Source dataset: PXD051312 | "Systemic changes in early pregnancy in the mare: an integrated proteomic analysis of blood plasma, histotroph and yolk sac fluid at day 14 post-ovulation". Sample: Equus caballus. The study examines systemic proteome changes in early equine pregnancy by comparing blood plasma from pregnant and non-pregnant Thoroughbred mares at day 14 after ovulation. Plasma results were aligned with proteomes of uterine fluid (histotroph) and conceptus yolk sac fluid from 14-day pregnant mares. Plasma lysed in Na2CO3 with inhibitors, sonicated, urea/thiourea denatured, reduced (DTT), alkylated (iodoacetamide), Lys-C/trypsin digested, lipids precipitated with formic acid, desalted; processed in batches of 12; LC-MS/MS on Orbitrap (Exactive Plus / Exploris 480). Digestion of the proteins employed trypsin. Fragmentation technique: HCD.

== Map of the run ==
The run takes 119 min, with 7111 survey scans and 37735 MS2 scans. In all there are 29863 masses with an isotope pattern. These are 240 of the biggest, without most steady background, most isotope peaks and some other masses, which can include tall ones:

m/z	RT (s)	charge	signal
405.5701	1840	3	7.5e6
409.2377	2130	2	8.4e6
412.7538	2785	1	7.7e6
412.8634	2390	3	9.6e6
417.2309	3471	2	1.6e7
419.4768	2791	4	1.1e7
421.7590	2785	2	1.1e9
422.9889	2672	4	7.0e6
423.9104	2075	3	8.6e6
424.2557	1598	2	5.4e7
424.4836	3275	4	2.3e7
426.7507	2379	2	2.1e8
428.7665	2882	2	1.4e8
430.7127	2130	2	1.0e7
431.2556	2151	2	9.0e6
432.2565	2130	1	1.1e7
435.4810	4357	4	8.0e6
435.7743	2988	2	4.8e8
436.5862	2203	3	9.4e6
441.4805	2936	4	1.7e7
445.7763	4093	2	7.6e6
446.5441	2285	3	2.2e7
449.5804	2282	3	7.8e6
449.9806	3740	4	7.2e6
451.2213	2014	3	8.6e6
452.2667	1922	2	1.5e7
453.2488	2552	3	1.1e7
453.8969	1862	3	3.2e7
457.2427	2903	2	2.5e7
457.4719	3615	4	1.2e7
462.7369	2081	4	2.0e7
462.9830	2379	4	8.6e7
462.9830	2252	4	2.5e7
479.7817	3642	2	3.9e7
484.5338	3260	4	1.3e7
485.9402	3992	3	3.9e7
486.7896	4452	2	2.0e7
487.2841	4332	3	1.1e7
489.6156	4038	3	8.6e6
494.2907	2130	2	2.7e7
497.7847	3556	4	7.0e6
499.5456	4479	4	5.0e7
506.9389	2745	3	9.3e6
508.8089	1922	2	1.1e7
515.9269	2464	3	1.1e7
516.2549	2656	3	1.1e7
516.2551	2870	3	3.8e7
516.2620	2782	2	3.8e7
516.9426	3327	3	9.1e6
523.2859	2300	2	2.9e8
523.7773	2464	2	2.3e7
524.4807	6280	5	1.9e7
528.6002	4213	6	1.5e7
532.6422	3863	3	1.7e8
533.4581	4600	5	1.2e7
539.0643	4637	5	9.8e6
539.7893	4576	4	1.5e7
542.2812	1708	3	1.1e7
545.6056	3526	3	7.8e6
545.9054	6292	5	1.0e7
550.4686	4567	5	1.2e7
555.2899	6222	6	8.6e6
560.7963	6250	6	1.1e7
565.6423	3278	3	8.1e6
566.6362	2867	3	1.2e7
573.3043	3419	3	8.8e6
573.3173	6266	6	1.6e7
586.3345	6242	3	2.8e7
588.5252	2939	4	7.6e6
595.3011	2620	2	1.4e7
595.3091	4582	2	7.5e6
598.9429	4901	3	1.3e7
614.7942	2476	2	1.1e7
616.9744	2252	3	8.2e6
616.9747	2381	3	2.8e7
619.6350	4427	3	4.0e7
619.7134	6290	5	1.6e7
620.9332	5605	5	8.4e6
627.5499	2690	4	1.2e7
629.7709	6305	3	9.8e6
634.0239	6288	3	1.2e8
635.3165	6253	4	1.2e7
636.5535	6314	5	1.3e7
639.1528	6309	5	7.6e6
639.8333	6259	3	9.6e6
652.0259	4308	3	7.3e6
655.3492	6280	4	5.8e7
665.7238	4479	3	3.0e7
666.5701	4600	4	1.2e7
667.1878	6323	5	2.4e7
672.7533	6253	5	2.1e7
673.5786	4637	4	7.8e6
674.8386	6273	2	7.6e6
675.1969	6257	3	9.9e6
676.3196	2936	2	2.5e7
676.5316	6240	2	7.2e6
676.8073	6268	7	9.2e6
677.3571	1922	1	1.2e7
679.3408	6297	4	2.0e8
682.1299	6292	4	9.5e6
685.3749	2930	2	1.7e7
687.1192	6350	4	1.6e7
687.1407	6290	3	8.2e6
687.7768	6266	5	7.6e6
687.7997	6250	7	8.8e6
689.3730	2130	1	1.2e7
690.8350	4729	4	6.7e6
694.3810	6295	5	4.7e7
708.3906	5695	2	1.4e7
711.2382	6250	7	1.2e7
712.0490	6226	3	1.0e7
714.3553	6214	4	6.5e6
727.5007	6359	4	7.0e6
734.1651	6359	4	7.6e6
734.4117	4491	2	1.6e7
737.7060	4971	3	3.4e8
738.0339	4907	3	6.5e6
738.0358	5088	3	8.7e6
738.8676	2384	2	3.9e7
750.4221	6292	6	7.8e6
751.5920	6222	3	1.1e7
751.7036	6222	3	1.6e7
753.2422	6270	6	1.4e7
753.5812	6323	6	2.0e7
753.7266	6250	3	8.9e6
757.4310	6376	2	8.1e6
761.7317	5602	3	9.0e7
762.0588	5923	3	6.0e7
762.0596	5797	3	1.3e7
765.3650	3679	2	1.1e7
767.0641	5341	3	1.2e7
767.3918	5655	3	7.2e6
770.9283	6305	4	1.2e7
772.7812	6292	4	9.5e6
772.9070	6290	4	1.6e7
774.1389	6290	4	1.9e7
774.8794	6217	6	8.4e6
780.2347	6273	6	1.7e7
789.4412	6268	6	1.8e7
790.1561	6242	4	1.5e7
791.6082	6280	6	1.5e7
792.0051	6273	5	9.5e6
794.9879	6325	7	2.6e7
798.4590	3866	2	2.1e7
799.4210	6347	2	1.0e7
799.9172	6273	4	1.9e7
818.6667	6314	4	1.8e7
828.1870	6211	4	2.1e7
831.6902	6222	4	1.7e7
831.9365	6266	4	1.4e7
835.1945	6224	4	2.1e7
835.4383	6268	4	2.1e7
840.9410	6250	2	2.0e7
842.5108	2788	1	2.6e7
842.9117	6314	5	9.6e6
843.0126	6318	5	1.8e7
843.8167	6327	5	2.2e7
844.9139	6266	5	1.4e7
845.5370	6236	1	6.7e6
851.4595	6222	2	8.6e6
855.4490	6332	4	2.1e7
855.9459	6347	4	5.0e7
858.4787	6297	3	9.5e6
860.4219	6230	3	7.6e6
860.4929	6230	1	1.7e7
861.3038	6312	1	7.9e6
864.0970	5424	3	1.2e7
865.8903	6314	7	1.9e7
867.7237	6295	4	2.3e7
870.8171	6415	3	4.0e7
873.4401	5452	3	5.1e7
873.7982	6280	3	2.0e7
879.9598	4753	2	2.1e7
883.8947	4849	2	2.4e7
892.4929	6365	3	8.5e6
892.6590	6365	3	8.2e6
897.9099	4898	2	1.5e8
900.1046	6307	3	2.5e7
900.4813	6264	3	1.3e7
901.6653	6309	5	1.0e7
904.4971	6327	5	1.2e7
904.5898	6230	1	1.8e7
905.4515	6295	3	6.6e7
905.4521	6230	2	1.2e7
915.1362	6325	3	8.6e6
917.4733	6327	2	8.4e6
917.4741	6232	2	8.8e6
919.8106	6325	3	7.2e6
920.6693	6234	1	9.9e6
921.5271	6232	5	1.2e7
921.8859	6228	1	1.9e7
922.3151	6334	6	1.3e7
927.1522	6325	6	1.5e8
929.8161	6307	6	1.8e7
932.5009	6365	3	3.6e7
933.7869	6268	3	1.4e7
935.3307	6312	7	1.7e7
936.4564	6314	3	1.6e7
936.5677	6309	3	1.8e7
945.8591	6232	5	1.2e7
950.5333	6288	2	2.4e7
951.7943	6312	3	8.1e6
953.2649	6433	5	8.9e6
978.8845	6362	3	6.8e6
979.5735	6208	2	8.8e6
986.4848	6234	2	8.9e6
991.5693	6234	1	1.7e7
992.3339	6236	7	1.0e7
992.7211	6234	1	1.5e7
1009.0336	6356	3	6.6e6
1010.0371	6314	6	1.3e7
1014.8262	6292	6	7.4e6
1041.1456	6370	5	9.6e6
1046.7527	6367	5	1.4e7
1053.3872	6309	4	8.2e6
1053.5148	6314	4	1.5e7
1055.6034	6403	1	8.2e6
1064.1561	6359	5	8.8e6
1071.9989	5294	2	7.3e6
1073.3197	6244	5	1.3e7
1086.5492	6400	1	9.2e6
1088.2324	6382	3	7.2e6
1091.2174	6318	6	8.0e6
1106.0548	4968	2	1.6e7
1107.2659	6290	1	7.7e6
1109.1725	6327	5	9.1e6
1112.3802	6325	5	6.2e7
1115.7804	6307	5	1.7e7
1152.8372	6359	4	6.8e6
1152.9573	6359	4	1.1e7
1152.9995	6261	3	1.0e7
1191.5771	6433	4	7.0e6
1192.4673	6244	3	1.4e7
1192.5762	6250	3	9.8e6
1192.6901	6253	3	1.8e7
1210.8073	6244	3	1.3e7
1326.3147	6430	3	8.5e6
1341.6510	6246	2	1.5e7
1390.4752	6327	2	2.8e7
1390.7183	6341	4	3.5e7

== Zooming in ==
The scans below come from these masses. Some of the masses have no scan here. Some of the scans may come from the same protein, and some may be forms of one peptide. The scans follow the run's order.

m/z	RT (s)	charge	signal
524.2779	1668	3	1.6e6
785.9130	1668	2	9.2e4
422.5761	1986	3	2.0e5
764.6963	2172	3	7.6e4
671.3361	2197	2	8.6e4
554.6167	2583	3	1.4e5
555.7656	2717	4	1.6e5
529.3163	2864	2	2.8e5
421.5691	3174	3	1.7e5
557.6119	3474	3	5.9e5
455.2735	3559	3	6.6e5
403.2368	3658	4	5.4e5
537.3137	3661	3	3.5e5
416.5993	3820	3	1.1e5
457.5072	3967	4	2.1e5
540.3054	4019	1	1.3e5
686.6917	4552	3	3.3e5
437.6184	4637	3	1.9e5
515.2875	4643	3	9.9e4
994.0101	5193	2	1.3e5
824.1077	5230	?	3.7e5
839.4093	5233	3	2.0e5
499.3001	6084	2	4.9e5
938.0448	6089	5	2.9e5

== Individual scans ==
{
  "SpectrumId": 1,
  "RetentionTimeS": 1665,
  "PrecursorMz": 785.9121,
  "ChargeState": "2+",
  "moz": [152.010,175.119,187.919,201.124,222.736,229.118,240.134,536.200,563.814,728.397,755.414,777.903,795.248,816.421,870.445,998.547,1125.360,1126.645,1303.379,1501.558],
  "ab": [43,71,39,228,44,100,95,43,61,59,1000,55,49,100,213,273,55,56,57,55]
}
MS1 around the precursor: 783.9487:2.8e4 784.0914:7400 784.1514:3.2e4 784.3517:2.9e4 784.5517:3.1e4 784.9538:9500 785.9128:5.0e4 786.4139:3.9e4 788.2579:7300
Fragment annotation:
175.119,y(1) +R
755.414,y(6)
870.445,y(7) +D
998.547,y(8) +K
1126.645,y(9) +K
563.814,y(9)^2+
728.397,y(12)^2+ +LSE
229.118,b(2) +DL
816.421,b(7)
201.124,a(2)
Proposed peptide: DLSEKKDPNQQLR
Estimated confidence: secure
Alternative assignments: n/a
Protein: Golgi membrane protein 1 (GOLM1, F7ATS5)

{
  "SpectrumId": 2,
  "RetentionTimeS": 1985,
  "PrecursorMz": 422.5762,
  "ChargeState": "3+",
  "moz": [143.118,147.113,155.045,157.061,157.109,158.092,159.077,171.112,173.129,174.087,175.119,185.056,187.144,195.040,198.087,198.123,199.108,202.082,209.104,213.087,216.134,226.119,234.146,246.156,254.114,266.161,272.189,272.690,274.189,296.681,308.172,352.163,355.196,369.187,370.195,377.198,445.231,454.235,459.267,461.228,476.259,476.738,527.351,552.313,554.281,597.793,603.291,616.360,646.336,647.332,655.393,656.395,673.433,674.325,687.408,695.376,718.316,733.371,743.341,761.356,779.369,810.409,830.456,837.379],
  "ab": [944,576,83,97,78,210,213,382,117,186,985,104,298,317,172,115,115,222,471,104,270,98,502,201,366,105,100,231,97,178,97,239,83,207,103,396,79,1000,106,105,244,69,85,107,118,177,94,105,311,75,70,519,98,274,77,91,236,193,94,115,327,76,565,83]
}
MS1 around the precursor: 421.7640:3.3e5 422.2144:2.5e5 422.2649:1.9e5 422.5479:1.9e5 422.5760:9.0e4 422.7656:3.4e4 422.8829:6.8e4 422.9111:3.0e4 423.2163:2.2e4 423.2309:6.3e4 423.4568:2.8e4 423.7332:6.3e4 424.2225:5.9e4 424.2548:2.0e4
Fragment annotation:
175.119,y(1) +R
246.156,y(2) +A
377.198,y(3) +M
476.259,y(4) +V
830.456,y(8)
171.112,b(2) +VA
308.172,b(3) +H
157.109,y(1)-18
158.092,y(1)-17
143.118,a(2)
355.196,int PSGL
Proposed peptide: VAHKPSGLVMAR
Estimated confidence: probable
Alternative assignments: n/a
Protein: Dual specificity mitogen-activated protein kinase kinase 1 (MAP2K1, A0A9L0SAT4)

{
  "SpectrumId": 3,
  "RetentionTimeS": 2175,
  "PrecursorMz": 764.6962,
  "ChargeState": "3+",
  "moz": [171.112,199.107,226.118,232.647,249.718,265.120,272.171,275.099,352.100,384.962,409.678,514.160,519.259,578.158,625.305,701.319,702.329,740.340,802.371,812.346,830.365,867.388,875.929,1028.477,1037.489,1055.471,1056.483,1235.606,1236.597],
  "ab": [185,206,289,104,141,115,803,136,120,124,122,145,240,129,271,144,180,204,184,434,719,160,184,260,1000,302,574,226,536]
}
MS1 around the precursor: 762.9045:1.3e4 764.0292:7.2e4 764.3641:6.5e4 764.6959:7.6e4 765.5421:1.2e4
Fragment annotation:
272.171,y(2) +PR
625.305,y(5) +SHE
740.340,y(6) +D
1037.489,y(9) +PTV
519.259,y(9)^2+
1235.606,y(11) +PT
701.319,b(6)
830.365,b(7) +E
1055.471,b(9) +PQ
812.346,b(7)-18
802.371,a(7)
171.112,int PT-28
199.107,int PT
226.118,int PQ
1056.483,b(9) isotope
Proposed peptide: EADRTQEPQPTPTVDSHEPR with an M+2 precursor
Estimated confidence: probable
Alternative assignments: n/a
Protein: Jupiter microtubule associated homolog 2 (JPT2, A0A9L0THN8)

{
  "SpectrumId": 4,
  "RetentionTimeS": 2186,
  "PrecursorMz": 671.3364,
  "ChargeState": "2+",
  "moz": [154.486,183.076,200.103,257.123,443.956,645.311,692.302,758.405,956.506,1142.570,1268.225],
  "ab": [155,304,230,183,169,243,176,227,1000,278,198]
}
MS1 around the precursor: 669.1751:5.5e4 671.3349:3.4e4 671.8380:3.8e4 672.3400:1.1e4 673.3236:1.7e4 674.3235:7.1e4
Fragment annotation:
758.405,y(7)
956.506,y(9) +PT
1142.570,y(11) +GE
200.103,b(2) +AQ
257.123,b(3) +G
183.076,b(2)-17
Proposed peptide: AQGEPTLGQESPK
Estimated confidence: probable
Alternative assignments: n/a
Protein: Protein transport protein Sec31A (SEC31A, F6Q3I9)

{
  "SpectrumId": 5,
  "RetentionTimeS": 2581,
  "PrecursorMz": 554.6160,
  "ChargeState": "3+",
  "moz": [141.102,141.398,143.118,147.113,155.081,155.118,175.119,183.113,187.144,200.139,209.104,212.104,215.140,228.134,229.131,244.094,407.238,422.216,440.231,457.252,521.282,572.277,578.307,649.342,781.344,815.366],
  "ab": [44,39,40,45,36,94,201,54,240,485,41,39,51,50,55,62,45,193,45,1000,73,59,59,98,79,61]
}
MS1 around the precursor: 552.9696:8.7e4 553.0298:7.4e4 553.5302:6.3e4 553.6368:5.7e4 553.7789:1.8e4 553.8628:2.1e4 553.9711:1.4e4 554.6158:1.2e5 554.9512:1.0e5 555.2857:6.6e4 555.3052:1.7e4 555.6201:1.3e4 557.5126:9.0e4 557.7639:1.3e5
Fragment annotation:
175.119,y(1) +R
457.252,y(4) +PNA
229.131,y(4)^2+
572.277,y(5) +D
815.366,y(7) +NE
228.134,b(2) +NI
578.307,b(5) +VNH
649.342,b(6) +A
440.231,y(4)-17
200.139,a(2)
209.104,int HA
212.104,int PN
244.094,int NE
407.238,int HAVV
422.216,int VNHA
Proposed peptide: NIVNHAVVNEDPNAR
Estimated confidence: secure
Alternative assignments: n/a
Protein: Kinesin family member 13B (KIF13B, A0A3Q2ICN9)

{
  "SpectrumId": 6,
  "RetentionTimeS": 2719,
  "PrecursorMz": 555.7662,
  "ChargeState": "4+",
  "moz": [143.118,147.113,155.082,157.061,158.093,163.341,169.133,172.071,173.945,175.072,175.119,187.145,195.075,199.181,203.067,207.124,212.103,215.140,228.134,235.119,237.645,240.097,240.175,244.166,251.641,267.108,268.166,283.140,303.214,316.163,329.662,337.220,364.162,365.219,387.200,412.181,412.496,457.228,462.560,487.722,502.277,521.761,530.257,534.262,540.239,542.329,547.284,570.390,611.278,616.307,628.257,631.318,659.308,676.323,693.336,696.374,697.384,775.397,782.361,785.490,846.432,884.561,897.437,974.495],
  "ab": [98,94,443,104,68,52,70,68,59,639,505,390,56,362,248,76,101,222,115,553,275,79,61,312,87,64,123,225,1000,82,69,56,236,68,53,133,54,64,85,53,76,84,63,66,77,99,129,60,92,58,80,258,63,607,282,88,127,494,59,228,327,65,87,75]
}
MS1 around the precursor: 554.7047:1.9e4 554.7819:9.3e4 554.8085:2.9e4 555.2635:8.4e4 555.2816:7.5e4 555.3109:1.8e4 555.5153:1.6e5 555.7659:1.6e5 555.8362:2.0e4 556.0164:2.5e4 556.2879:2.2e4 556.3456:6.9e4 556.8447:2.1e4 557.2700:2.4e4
Fragment annotation:
175.119,y(1) +R
303.214,y(2) +K
547.284,y(4) +ED
676.323,y(5) +E
775.397,y(6) +V
846.432,y(7) +A
974.495,y(8) +Q
693.336,y(12)^2+
462.560,y(12)^3+
203.067,b(2) +DS
158.093,y(1)-17
530.257,y(4)-17
329.662,y(5)-18^2+
175.072,a(2)
155.082,int PG
207.124,int PH-28
235.119,int PH
267.108,int HE
268.166,int PGL
283.140,int PGQ
364.162,int PHE
365.219,int PGLP
412.181,int EPGQ
502.277,int PGLPH
540.239,int PGQEQ
611.278,int PGQEQA
631.318,int PGLPHE
Proposed peptide: DSPGLPHEPGQEQAVEEDKR with an M+2 precursor
Estimated confidence: secure
Alternative assignments: n/a
Protein: Golgi membrane protein 1 (GOLM1, F7ATS5)

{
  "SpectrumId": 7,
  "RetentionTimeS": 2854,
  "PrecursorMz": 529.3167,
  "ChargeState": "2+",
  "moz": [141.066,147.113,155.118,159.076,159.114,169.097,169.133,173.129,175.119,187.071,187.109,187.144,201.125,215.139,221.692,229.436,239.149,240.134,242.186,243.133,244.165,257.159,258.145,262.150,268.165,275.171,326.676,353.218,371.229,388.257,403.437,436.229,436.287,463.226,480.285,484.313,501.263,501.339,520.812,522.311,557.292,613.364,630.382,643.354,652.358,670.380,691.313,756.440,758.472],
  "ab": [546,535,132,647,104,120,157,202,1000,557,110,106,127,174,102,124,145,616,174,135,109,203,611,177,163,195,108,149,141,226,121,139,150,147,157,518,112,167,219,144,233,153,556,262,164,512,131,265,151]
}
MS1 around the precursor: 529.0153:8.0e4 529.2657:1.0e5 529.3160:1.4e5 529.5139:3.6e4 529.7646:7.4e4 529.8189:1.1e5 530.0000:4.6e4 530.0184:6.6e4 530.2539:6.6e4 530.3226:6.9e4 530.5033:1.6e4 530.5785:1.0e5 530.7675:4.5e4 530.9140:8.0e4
Fragment annotation:
147.113,y(1) +K
275.171,y(2) +Q
388.257,y(3) +I
501.339,y(4) +L
630.382,y(5) +E
758.472,y(6) +K
436.287,y(7)^2+ +L
187.071,b(2) +GE
557.292,b(5) +LKE
670.380,b(6) +L
257.159,y(2)-18
258.145,y(2)-17
371.229,y(3)-17
484.313,y(4)-17
159.076,a(2)
215.139,int EL-28
242.186,int LK
243.133,int EL
Proposed peptide: GELKELIQK
Estimated confidence: secure
Alternative assignments: n/a
Protein: Protein S100-A6 (S100A6, O77691)

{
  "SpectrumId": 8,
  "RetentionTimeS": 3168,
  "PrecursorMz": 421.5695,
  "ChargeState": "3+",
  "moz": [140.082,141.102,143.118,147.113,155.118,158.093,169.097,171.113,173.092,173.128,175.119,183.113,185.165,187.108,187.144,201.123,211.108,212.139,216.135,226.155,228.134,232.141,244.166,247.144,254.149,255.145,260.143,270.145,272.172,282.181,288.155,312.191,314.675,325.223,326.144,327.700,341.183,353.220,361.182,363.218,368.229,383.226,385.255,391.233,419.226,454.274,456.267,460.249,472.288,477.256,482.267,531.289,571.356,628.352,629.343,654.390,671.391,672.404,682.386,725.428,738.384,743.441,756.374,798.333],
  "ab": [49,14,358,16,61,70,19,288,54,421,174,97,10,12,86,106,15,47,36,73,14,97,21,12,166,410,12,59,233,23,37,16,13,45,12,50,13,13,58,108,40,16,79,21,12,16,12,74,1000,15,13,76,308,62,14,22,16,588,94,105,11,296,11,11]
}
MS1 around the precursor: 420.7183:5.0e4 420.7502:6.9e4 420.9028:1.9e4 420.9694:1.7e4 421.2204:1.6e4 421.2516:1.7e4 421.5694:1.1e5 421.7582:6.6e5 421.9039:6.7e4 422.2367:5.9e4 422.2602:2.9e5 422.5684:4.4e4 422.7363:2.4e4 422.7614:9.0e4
Fragment annotation:
175.119,y(1) +R
232.141,y(2) +G
361.182,y(3) +E
460.249,y(4) +V
531.289,y(5) +A
314.675,y(6)^2+ +P
260.143,b(2) +MK
472.288,b(4) +VI
158.093,y(1)-17
228.134,b(4)-17^2+
Proposed peptide: MKVIYPAVEGR
Estimated confidence: secure
Alternative assignments: n/a
Protein: 5'-nucleotidase (NT5E, A0A3Q2H8Y8)
Likely co-fragmented peptide: VATVSLPR, charge 2, m/z 421.76; its peaks: b(2) 171.113, y(2) 272.172, y(3) 385.255, y(5) 571.356, y(6) 672.404, y(7) 743.441

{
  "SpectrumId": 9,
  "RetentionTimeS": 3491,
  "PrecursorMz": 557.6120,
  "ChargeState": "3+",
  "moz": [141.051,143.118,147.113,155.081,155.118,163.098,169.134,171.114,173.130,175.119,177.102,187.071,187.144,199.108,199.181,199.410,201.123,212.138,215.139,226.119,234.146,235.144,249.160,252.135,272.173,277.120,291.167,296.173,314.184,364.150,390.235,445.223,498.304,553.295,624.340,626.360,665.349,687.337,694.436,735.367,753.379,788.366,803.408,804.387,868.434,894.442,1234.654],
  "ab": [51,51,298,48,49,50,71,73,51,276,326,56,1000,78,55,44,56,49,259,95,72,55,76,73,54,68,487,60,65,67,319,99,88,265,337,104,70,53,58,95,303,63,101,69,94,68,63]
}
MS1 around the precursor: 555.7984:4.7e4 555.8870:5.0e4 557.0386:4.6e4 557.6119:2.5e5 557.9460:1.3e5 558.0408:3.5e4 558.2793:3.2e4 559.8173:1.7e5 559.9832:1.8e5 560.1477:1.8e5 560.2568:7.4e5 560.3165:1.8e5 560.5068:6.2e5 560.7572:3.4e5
Fragment annotation:
147.113,y(1) +K
234.146,y(2) +S
291.167,y(3) +G
390.235,y(4) +V
553.295,y(5) +Y
624.340,y(6) +A
753.379,y(7) +E
445.223,b(4)
735.367,y(7)-18
314.184,int NKA
364.150,int EAY
Proposed peptide: MNKAPTAGFEAYVGSK
Estimated confidence: secure
Alternative assignments: n/a
Protein: CMP-N-acetylneuraminate-beta-galactosamide-alpha-2,3-sialyltransferase 1 (ST3GAL1, F6Q8K7)

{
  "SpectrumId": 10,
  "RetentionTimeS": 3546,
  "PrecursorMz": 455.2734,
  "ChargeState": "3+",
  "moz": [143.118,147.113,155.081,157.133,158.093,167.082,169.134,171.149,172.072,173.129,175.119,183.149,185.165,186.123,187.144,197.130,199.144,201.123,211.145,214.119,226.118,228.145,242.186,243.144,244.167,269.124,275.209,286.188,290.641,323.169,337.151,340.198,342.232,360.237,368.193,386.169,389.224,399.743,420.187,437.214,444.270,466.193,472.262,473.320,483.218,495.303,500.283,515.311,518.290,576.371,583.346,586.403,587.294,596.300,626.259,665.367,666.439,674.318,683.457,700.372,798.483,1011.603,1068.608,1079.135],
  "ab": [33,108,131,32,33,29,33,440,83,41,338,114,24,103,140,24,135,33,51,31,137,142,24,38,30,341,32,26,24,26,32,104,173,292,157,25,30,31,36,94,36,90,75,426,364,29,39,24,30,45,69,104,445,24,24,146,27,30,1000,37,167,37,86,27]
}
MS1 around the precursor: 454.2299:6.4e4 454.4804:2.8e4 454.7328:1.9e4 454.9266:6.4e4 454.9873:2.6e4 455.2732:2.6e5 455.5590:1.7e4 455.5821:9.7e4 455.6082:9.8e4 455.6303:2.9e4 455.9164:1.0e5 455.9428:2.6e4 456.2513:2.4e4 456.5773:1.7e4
Fragment annotation:
175.119,y(1) +R
360.237,y(3) +GK
473.320,y(4) +L
586.403,y(5) +L
683.457,y(6) +P
342.232,y(6)^2+
798.483,y(7) +D
399.743,y(7)^2+
1011.603,y(9) +NV
1068.608,y(10) +G
199.144,b(2) +VV
158.093,y(1)-17
286.188,y(2)-17
171.149,a(2)
155.081,int PG
169.134,int VP-28
172.072,int GN
183.149,int PL-28
186.123,int GK
197.130,int VP
211.145,int PL
214.119,int NV
269.124,int PGN
368.193,int VPGN
386.169,int GNVD
483.218,int PGNVD
Proposed peptide: VVPGNVDPLLGKR
Estimated confidence: secure
Alternative assignments: n/a
Protein: CMP-N-acetylneuraminate-beta-galactosamide-alpha-2,3-sialyltransferase 1 (ST3GAL1, F6Q8K7)

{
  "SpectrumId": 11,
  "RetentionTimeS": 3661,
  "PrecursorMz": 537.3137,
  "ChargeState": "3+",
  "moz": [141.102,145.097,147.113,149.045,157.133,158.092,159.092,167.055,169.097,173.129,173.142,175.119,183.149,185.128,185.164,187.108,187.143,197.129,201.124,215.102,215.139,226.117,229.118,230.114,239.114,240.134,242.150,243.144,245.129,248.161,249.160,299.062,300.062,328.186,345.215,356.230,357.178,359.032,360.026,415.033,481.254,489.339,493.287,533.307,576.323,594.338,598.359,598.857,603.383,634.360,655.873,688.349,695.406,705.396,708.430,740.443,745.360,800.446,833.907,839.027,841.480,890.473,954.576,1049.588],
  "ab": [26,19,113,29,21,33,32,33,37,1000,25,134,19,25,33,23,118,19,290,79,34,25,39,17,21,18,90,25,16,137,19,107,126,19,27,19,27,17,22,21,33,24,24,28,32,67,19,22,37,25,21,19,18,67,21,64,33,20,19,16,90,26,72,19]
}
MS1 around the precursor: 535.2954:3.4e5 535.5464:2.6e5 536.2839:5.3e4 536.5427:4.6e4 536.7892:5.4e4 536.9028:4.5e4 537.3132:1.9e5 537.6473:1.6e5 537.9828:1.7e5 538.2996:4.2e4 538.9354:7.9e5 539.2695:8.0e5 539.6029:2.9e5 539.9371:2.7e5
Fragment annotation:
147.113,y(1) +K
248.161,y(2) +T
489.339,y(4) +KI
603.383,y(5) +N
740.443,y(6) +H
841.480,y(7) +T
954.576,y(8) +L
598.359,y(10)^2+ +LQ
655.873,y(11)^2+ +D
705.396,y(12)^2+ +V
201.124,b(2) +SL
533.307,y(9)-17^2+
173.129,a(2)
187.108,int VD-28
187.143,int LT-28
197.129,int LT-18
215.102,int VD
215.139,int LT
229.118,int DL
239.114,int TH
242.150,int LQ
243.144,int NK
328.186,int LVD
356.230,int NKI
357.178,int DLQ
481.254,int THNK
493.287,int HNKI
598.857,y(10)^2+ isotope
Proposed peptide: SLVDLQLTHNKITK
Estimated confidence: secure
Alternative assignments: n/a
Protein: Lumican (LUM, A0A9L0T021)

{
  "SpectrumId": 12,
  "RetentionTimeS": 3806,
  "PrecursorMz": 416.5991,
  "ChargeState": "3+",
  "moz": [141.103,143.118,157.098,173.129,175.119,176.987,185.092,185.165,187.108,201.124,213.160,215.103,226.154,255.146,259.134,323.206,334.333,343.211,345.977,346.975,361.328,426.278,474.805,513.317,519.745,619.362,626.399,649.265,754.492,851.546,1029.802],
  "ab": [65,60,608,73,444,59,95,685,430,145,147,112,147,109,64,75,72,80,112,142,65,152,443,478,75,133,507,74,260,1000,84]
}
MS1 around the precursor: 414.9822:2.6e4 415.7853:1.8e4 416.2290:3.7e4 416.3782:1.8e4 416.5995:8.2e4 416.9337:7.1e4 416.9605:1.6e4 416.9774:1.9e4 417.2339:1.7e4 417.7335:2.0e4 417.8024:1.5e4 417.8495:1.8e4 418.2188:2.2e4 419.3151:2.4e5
Fragment annotation:
175.119,y(1) +R
343.211,y(3) +AP
513.317,y(5) +GL
626.399,y(6) +L
754.492,y(7) +K
851.546,y(8) +P
426.278,y(8)^2+
474.805,y(9)^2+ +P
213.160,b(2) +VL
255.146,y(2)-17
185.165,a(2)
157.098,int SP-28
173.129,int LS-28
185.092,int SP
201.124,int LS
226.154,int PK
323.206,int PPK
Proposed peptide: VLSPPKLGLAPR
Estimated confidence: secure
Alternative assignments: n/a
Protein: F-box/WD repeat-containing protein 9 (FBXW9, A0A9L0TU00)

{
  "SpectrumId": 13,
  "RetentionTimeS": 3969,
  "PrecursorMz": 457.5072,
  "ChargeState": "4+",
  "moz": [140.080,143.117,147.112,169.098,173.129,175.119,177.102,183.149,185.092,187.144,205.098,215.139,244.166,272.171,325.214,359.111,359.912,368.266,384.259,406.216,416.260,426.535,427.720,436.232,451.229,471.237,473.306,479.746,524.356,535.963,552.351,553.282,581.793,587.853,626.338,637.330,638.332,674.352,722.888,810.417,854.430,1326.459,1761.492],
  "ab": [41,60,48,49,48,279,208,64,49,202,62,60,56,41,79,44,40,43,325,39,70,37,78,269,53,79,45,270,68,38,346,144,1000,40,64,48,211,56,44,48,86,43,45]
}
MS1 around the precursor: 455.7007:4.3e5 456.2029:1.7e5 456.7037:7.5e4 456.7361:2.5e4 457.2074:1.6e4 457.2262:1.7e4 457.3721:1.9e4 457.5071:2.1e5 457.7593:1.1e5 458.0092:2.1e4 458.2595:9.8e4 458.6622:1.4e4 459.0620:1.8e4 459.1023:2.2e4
Fragment annotation:
175.119,y(1) +R
272.171,y(2) +P
436.232,y(7)^2+
479.746,y(8)^2+ +S
553.282,y(9)^2+ +F
581.793,y(10)^2+ +G
638.332,y(11)^2+ +L
384.259,b(4)
552.351,b(6) +PA
626.338,y(5)-17
854.430,y(7)-17
427.720,y(7)-17^2+
471.237,y(8)-17^2+
524.356,a(6)
169.098,int PA
177.102,int GF-28
185.092,int SP
205.098,int GF
Proposed peptide: KVGVPALGFSPMNRTPR
Estimated confidence: secure
Alternative assignments: n/a
Protein: N-acyl-aliphatic-L-amino acid amidohydrolase (ACY1, F6R8T8)

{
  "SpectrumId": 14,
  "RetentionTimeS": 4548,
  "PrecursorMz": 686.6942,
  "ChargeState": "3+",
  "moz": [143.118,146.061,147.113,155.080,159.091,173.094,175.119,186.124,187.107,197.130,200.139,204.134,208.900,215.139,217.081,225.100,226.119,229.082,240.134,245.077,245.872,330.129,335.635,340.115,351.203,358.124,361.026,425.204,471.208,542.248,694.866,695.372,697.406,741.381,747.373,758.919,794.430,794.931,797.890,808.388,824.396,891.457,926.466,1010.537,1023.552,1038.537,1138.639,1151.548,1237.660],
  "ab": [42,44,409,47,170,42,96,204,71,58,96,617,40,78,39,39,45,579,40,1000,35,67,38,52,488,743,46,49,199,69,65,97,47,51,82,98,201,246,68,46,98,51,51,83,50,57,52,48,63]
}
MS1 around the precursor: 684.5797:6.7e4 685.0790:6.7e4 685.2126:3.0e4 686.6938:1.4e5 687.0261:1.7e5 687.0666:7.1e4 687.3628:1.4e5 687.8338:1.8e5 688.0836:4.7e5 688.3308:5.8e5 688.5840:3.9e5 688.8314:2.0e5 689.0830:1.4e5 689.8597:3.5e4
Fragment annotation:
147.113,y(1) +K
204.134,y(2) +G
351.203,y(3) +F
891.457,y(9)
694.866,y(14)^2+
758.919,y(15)^2+ +K
794.430,y(16)^2+ +A
229.082,b(2) +[+42.0106]-AD
358.124,b(3) +E
471.208,b(4) +I
542.248,b(5) +A
741.381,b(7) +KA
747.373,b(15)^2+
797.890,b(16)^2+ +T
186.124,y(2)-18
187.107,y(2)-17
340.115,b(3)-18
330.129,a(3)
155.080,int PG
197.130,int TI-18
200.139,int AK
215.139,int TI
217.081,int DT
245.077,int DE
695.372,y(14)^2+ isotope
794.931,y(16)^2+ isotope
Proposed peptide: [+42.0106]-ADEIAKAQAARPGGDTIFGK
Estimated confidence: secure
Alternative assignments: n/a
Protein: Histidine triad nucleotide binding protein 1 (A0A9L0SYG8)

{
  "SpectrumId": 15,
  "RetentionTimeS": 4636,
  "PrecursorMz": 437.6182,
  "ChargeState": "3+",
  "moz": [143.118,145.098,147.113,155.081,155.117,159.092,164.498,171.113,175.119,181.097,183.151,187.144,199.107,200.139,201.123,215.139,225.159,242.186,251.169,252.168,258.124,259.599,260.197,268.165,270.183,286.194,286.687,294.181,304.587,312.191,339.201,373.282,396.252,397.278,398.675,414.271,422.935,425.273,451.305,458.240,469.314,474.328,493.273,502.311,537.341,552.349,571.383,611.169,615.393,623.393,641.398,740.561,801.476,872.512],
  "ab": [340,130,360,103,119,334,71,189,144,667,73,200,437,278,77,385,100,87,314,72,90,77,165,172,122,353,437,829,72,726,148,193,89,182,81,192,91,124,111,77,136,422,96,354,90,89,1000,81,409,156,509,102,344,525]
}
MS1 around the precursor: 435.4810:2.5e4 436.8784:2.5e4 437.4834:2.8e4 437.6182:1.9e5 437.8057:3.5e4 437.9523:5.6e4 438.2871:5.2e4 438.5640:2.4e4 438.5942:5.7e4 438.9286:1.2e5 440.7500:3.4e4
Fragment annotation:
147.113,y(1) +K
260.197,y(2) +L
373.282,y(3) +L
187.144,y(3)^2+
474.328,y(4) +T
571.383,y(5) +P
286.194,y(5)^2+
469.314,b(4)
641.398,b(6) +TA
242.186,y(2)-18
339.201,b(3)-17
451.305,b(4)-18
552.349,b(5)-18
623.393,b(6)-18
200.139,a(2)
268.165,int AVP
294.181,int PTL-18
312.191,int PTL
414.271,int KITA
425.273,int PTLL
Proposed peptide: NLKITAVPTLLK
Estimated confidence: secure
Alternative assignments: n/a
Protein: Thioredoxin domain-containing protein 17 (TXNDC17, A0A9L0RY71)
Likely co-fragmented peptide: ATGIVAWLAKQR, charge 3, m/z 438.59; its peaks: y(1) 175.119, y(4) 502.311, y(5) 615.393, y(6) 801.476, y(7) 872.512

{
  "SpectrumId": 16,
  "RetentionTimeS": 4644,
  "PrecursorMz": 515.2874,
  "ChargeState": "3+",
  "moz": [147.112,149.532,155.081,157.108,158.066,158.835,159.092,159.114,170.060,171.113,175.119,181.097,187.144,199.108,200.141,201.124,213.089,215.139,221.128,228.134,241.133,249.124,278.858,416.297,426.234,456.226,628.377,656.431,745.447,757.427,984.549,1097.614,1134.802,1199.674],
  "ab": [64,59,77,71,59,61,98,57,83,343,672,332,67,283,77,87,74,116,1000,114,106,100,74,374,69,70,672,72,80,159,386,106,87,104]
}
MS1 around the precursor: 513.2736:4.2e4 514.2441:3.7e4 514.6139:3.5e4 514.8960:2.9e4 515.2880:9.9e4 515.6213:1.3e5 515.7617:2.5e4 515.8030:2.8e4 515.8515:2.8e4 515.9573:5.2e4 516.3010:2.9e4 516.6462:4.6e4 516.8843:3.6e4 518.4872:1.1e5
Fragment annotation:
175.119,y(1) +R
416.297,y(3) +IK
628.377,y(5) +PD
757.427,y(6) +E
984.549,y(8) +NI
1097.614,y(9) +I
249.124,b(2) +TF
157.108,y(1)-18
200.141,y(3)-17^2+
221.128,a(2)
171.113,int PT-28
181.097,int PT-18
187.144,int TI-28
199.108,int PT
213.089,int PD
215.139,int TI
228.134,int IN
426.234,int PTIN
Proposed peptide: TFPTINIEPDIKR
Estimated confidence: secure
Alternative assignments: n/a
Protein: Glutathione peroxidase (GPX2, A0A5F5Q1R1)

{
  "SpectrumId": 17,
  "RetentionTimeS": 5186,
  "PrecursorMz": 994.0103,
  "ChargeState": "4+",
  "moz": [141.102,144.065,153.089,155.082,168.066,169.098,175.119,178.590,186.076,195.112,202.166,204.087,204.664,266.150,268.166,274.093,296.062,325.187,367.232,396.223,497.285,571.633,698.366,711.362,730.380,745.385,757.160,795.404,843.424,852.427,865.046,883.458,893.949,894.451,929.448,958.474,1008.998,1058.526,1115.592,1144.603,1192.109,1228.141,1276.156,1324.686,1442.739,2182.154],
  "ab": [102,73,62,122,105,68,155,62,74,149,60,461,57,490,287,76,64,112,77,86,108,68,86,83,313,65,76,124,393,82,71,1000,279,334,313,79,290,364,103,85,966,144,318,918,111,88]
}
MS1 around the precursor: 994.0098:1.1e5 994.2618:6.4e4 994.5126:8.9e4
Fragment annotation:
175.119,y(1) +R
497.285,y(5)
730.380,y(14)^2+
843.424,y(16)^2+ +PE
893.949,y(17)^2+ +T
958.474,y(18)^2+ +E
1008.998,y(19)^2+ +T
1058.526,y(20)^2+ +V
1192.109,y(23)^2+ +PGI
1276.156,y(25)^2+ +PA
883.458,y(26)^3+ +P
929.448,b(9)
711.362,b(14)^2+
795.404,b(16)^2+ +PA
1442.739,y(14)-17
141.102,int AP-28
155.082,int GP
169.098,int AP
195.112,int PP
266.150,int APP
268.166,int APV
325.187,int PVQ
367.232,int PGIV
396.223,int APVQ
698.366,int PWNKTA
894.451,y(17)^2+ isotope
Proposed peptide: SSGPWNKTAPVQAPPAPGIVTETPEPAMTSGVYRPPGAR with an M+1 precursor
Estimated confidence: probable
Alternative assignments: n/a
Protein: CDV3 homolog (CDV3, A0A3Q2H2J8)

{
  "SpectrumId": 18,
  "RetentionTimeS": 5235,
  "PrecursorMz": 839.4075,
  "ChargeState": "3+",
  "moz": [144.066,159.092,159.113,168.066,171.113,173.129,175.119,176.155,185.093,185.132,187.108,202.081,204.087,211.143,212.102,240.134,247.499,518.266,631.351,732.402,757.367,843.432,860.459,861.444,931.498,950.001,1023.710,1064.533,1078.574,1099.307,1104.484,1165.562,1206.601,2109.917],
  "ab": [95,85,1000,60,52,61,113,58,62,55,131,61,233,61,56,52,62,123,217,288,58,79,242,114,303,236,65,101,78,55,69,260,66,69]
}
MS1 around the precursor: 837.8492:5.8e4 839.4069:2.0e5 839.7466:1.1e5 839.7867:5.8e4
Fragment annotation:
175.119,y(1) +R
518.266,y(4) +QQS
631.351,y(5) +L
732.402,y(6) +T
860.459,y(7) +Q
931.498,y(8) +A
1078.574,y(9) +F
950.001,y(15)^2+
1064.533,y(17)^2+ +ND
1165.562,y(19)^2+ +SD
187.108,b(2) +SV
843.432,y(7)-17
159.113,a(2)
Proposed peptide: SVSDNDIRKYEMFAQTLQQSR
Estimated confidence: secure
Alternative assignments: n/a
Protein: Transitional endoplasmic reticulum ATPase (VCP, A0A3Q2HWP9)

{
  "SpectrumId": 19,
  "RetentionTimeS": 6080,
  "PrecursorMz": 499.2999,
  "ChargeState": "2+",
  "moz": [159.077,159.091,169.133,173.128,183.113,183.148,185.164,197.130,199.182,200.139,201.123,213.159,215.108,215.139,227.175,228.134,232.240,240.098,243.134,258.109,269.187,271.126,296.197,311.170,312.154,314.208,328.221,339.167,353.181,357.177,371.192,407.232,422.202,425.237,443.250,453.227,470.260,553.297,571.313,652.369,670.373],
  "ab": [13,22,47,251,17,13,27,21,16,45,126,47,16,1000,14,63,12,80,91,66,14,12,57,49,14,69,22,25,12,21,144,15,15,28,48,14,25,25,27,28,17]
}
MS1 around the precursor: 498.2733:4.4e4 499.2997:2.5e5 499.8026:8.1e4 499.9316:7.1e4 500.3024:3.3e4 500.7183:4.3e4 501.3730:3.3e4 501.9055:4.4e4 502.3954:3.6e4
Fragment annotation:
215.139,y(2) +PV
328.221,y(3) +L
201.123,b(2) +TV
314.208,b(3) +L
443.250,b(4) +E
571.313,b(5) +Q
670.373,b(6) +V
197.130,y(2)-18
183.113,b(2)-18
296.197,b(3)-18
425.237,b(4)-18
553.297,b(5)-18
652.369,b(6)-18
173.128,a(2)
185.164,int VL-28
200.139,int QV-28
213.159,int VL
228.134,int QV
240.098,int EQ-18
243.134,int LE
258.109,int EQ
339.167,int EQV-18
353.181,int LEQ-18
357.177,int EQV
371.192,int LEQ
470.260,int VLEQ
Proposed peptide: TVLEQVLPV
Estimated confidence: secure
Alternative assignments: n/a
Protein: DnaJ heat shock protein family (Hsp40) member B1 (DNAJB1, A0A9L0R2C2)

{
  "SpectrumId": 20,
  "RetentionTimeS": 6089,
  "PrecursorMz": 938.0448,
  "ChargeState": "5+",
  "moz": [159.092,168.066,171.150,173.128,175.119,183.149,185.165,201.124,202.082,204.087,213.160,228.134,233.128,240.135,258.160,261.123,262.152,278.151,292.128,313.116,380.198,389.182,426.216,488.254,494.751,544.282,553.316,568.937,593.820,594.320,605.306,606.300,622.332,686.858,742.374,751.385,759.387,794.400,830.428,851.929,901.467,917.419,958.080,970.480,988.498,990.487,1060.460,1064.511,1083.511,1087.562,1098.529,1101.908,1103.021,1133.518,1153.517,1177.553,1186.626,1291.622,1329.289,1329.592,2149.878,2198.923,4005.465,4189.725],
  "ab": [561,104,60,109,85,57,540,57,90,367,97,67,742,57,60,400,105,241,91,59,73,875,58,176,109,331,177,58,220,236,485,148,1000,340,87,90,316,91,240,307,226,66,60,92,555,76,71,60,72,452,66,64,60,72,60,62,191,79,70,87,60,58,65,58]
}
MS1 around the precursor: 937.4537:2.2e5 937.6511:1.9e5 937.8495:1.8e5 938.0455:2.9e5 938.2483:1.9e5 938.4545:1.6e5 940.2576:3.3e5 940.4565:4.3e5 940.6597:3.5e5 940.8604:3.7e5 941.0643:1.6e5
Fragment annotation: nothing assigned
Proposed peptide: unidentified

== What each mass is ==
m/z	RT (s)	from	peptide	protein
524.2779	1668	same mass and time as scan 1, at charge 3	DLSEKKDPNQQLR	GOLM1
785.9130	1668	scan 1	DLSEKKDPNQQLR	GOLM1
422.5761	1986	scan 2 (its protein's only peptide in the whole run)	VAHKPSGLVMAR	MAP2K1 (rests on one peptide)
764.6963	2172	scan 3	EADRTQEPQPTPTVDSHEPR with an M+2 precursor	JPT2
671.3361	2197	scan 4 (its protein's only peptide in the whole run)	AQGEPTLGQESPK	SEC31A (rests on one peptide)
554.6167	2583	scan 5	NIVNHAVVNEDPNAR	KIF13B
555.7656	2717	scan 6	DSPGLPHEPGQEQAVEEDKR with an M+2 precursor	GOLM1
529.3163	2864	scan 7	GELKELIQK	S100A6
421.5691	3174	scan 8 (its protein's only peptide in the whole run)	MKVIYPAVEGR	NT5E (rests on one peptide)
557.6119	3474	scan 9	MNKAPTAGFEAYVGSK	ST3GAL1
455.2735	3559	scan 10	VVPGNVDPLLGKR	ST3GAL1
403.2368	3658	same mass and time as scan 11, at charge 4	SLVDLQLTHNKITK	LUM
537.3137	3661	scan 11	SLVDLQLTHNKITK	LUM
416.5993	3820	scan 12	VLSPPKLGLAPR	FBXW9
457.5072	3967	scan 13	KVGVPALGFSPMNRTPR	ACY1
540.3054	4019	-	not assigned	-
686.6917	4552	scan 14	[+42.0106]-ADEIAKAQAARPGGDTIFGK	Histidine triad nucleotide binding protein 1 (A0A9L0SYG8)
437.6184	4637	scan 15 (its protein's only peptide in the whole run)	NLKITAVPTLLK	TXNDC17 (rests on one peptide)
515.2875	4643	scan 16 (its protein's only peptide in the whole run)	TFPTINIEPDIKR	GPX2 (rests on one peptide)
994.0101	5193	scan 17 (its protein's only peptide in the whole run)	SSGPWNKTAPVQAPPAPGIVTETPEPAMTSGVYRPPGAR with an M+1 precursor	CDV3 (rests on one peptide)
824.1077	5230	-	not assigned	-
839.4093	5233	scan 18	SVSDNDIRKYEMFAQTLQQSR	VCP
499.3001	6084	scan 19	TVLEQVLPV	DNAJB1
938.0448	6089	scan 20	not assigned	-

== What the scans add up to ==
- Scans 1 and 6: 2 peptides of Golgi membrane protein 1 (GOLM1, F7ATS5). These scans cover residues 205-217 and 285-304 of its 418 residues.
- Scans 9 and 10: 2 peptides of CMP-N-acetylneuraminate-beta-galactosamide-alpha-2,3-sialyltransferase 1 (ST3GAL1, F6Q8K7). These scans cover residues 125-137 and 171-186 of its 342 residues.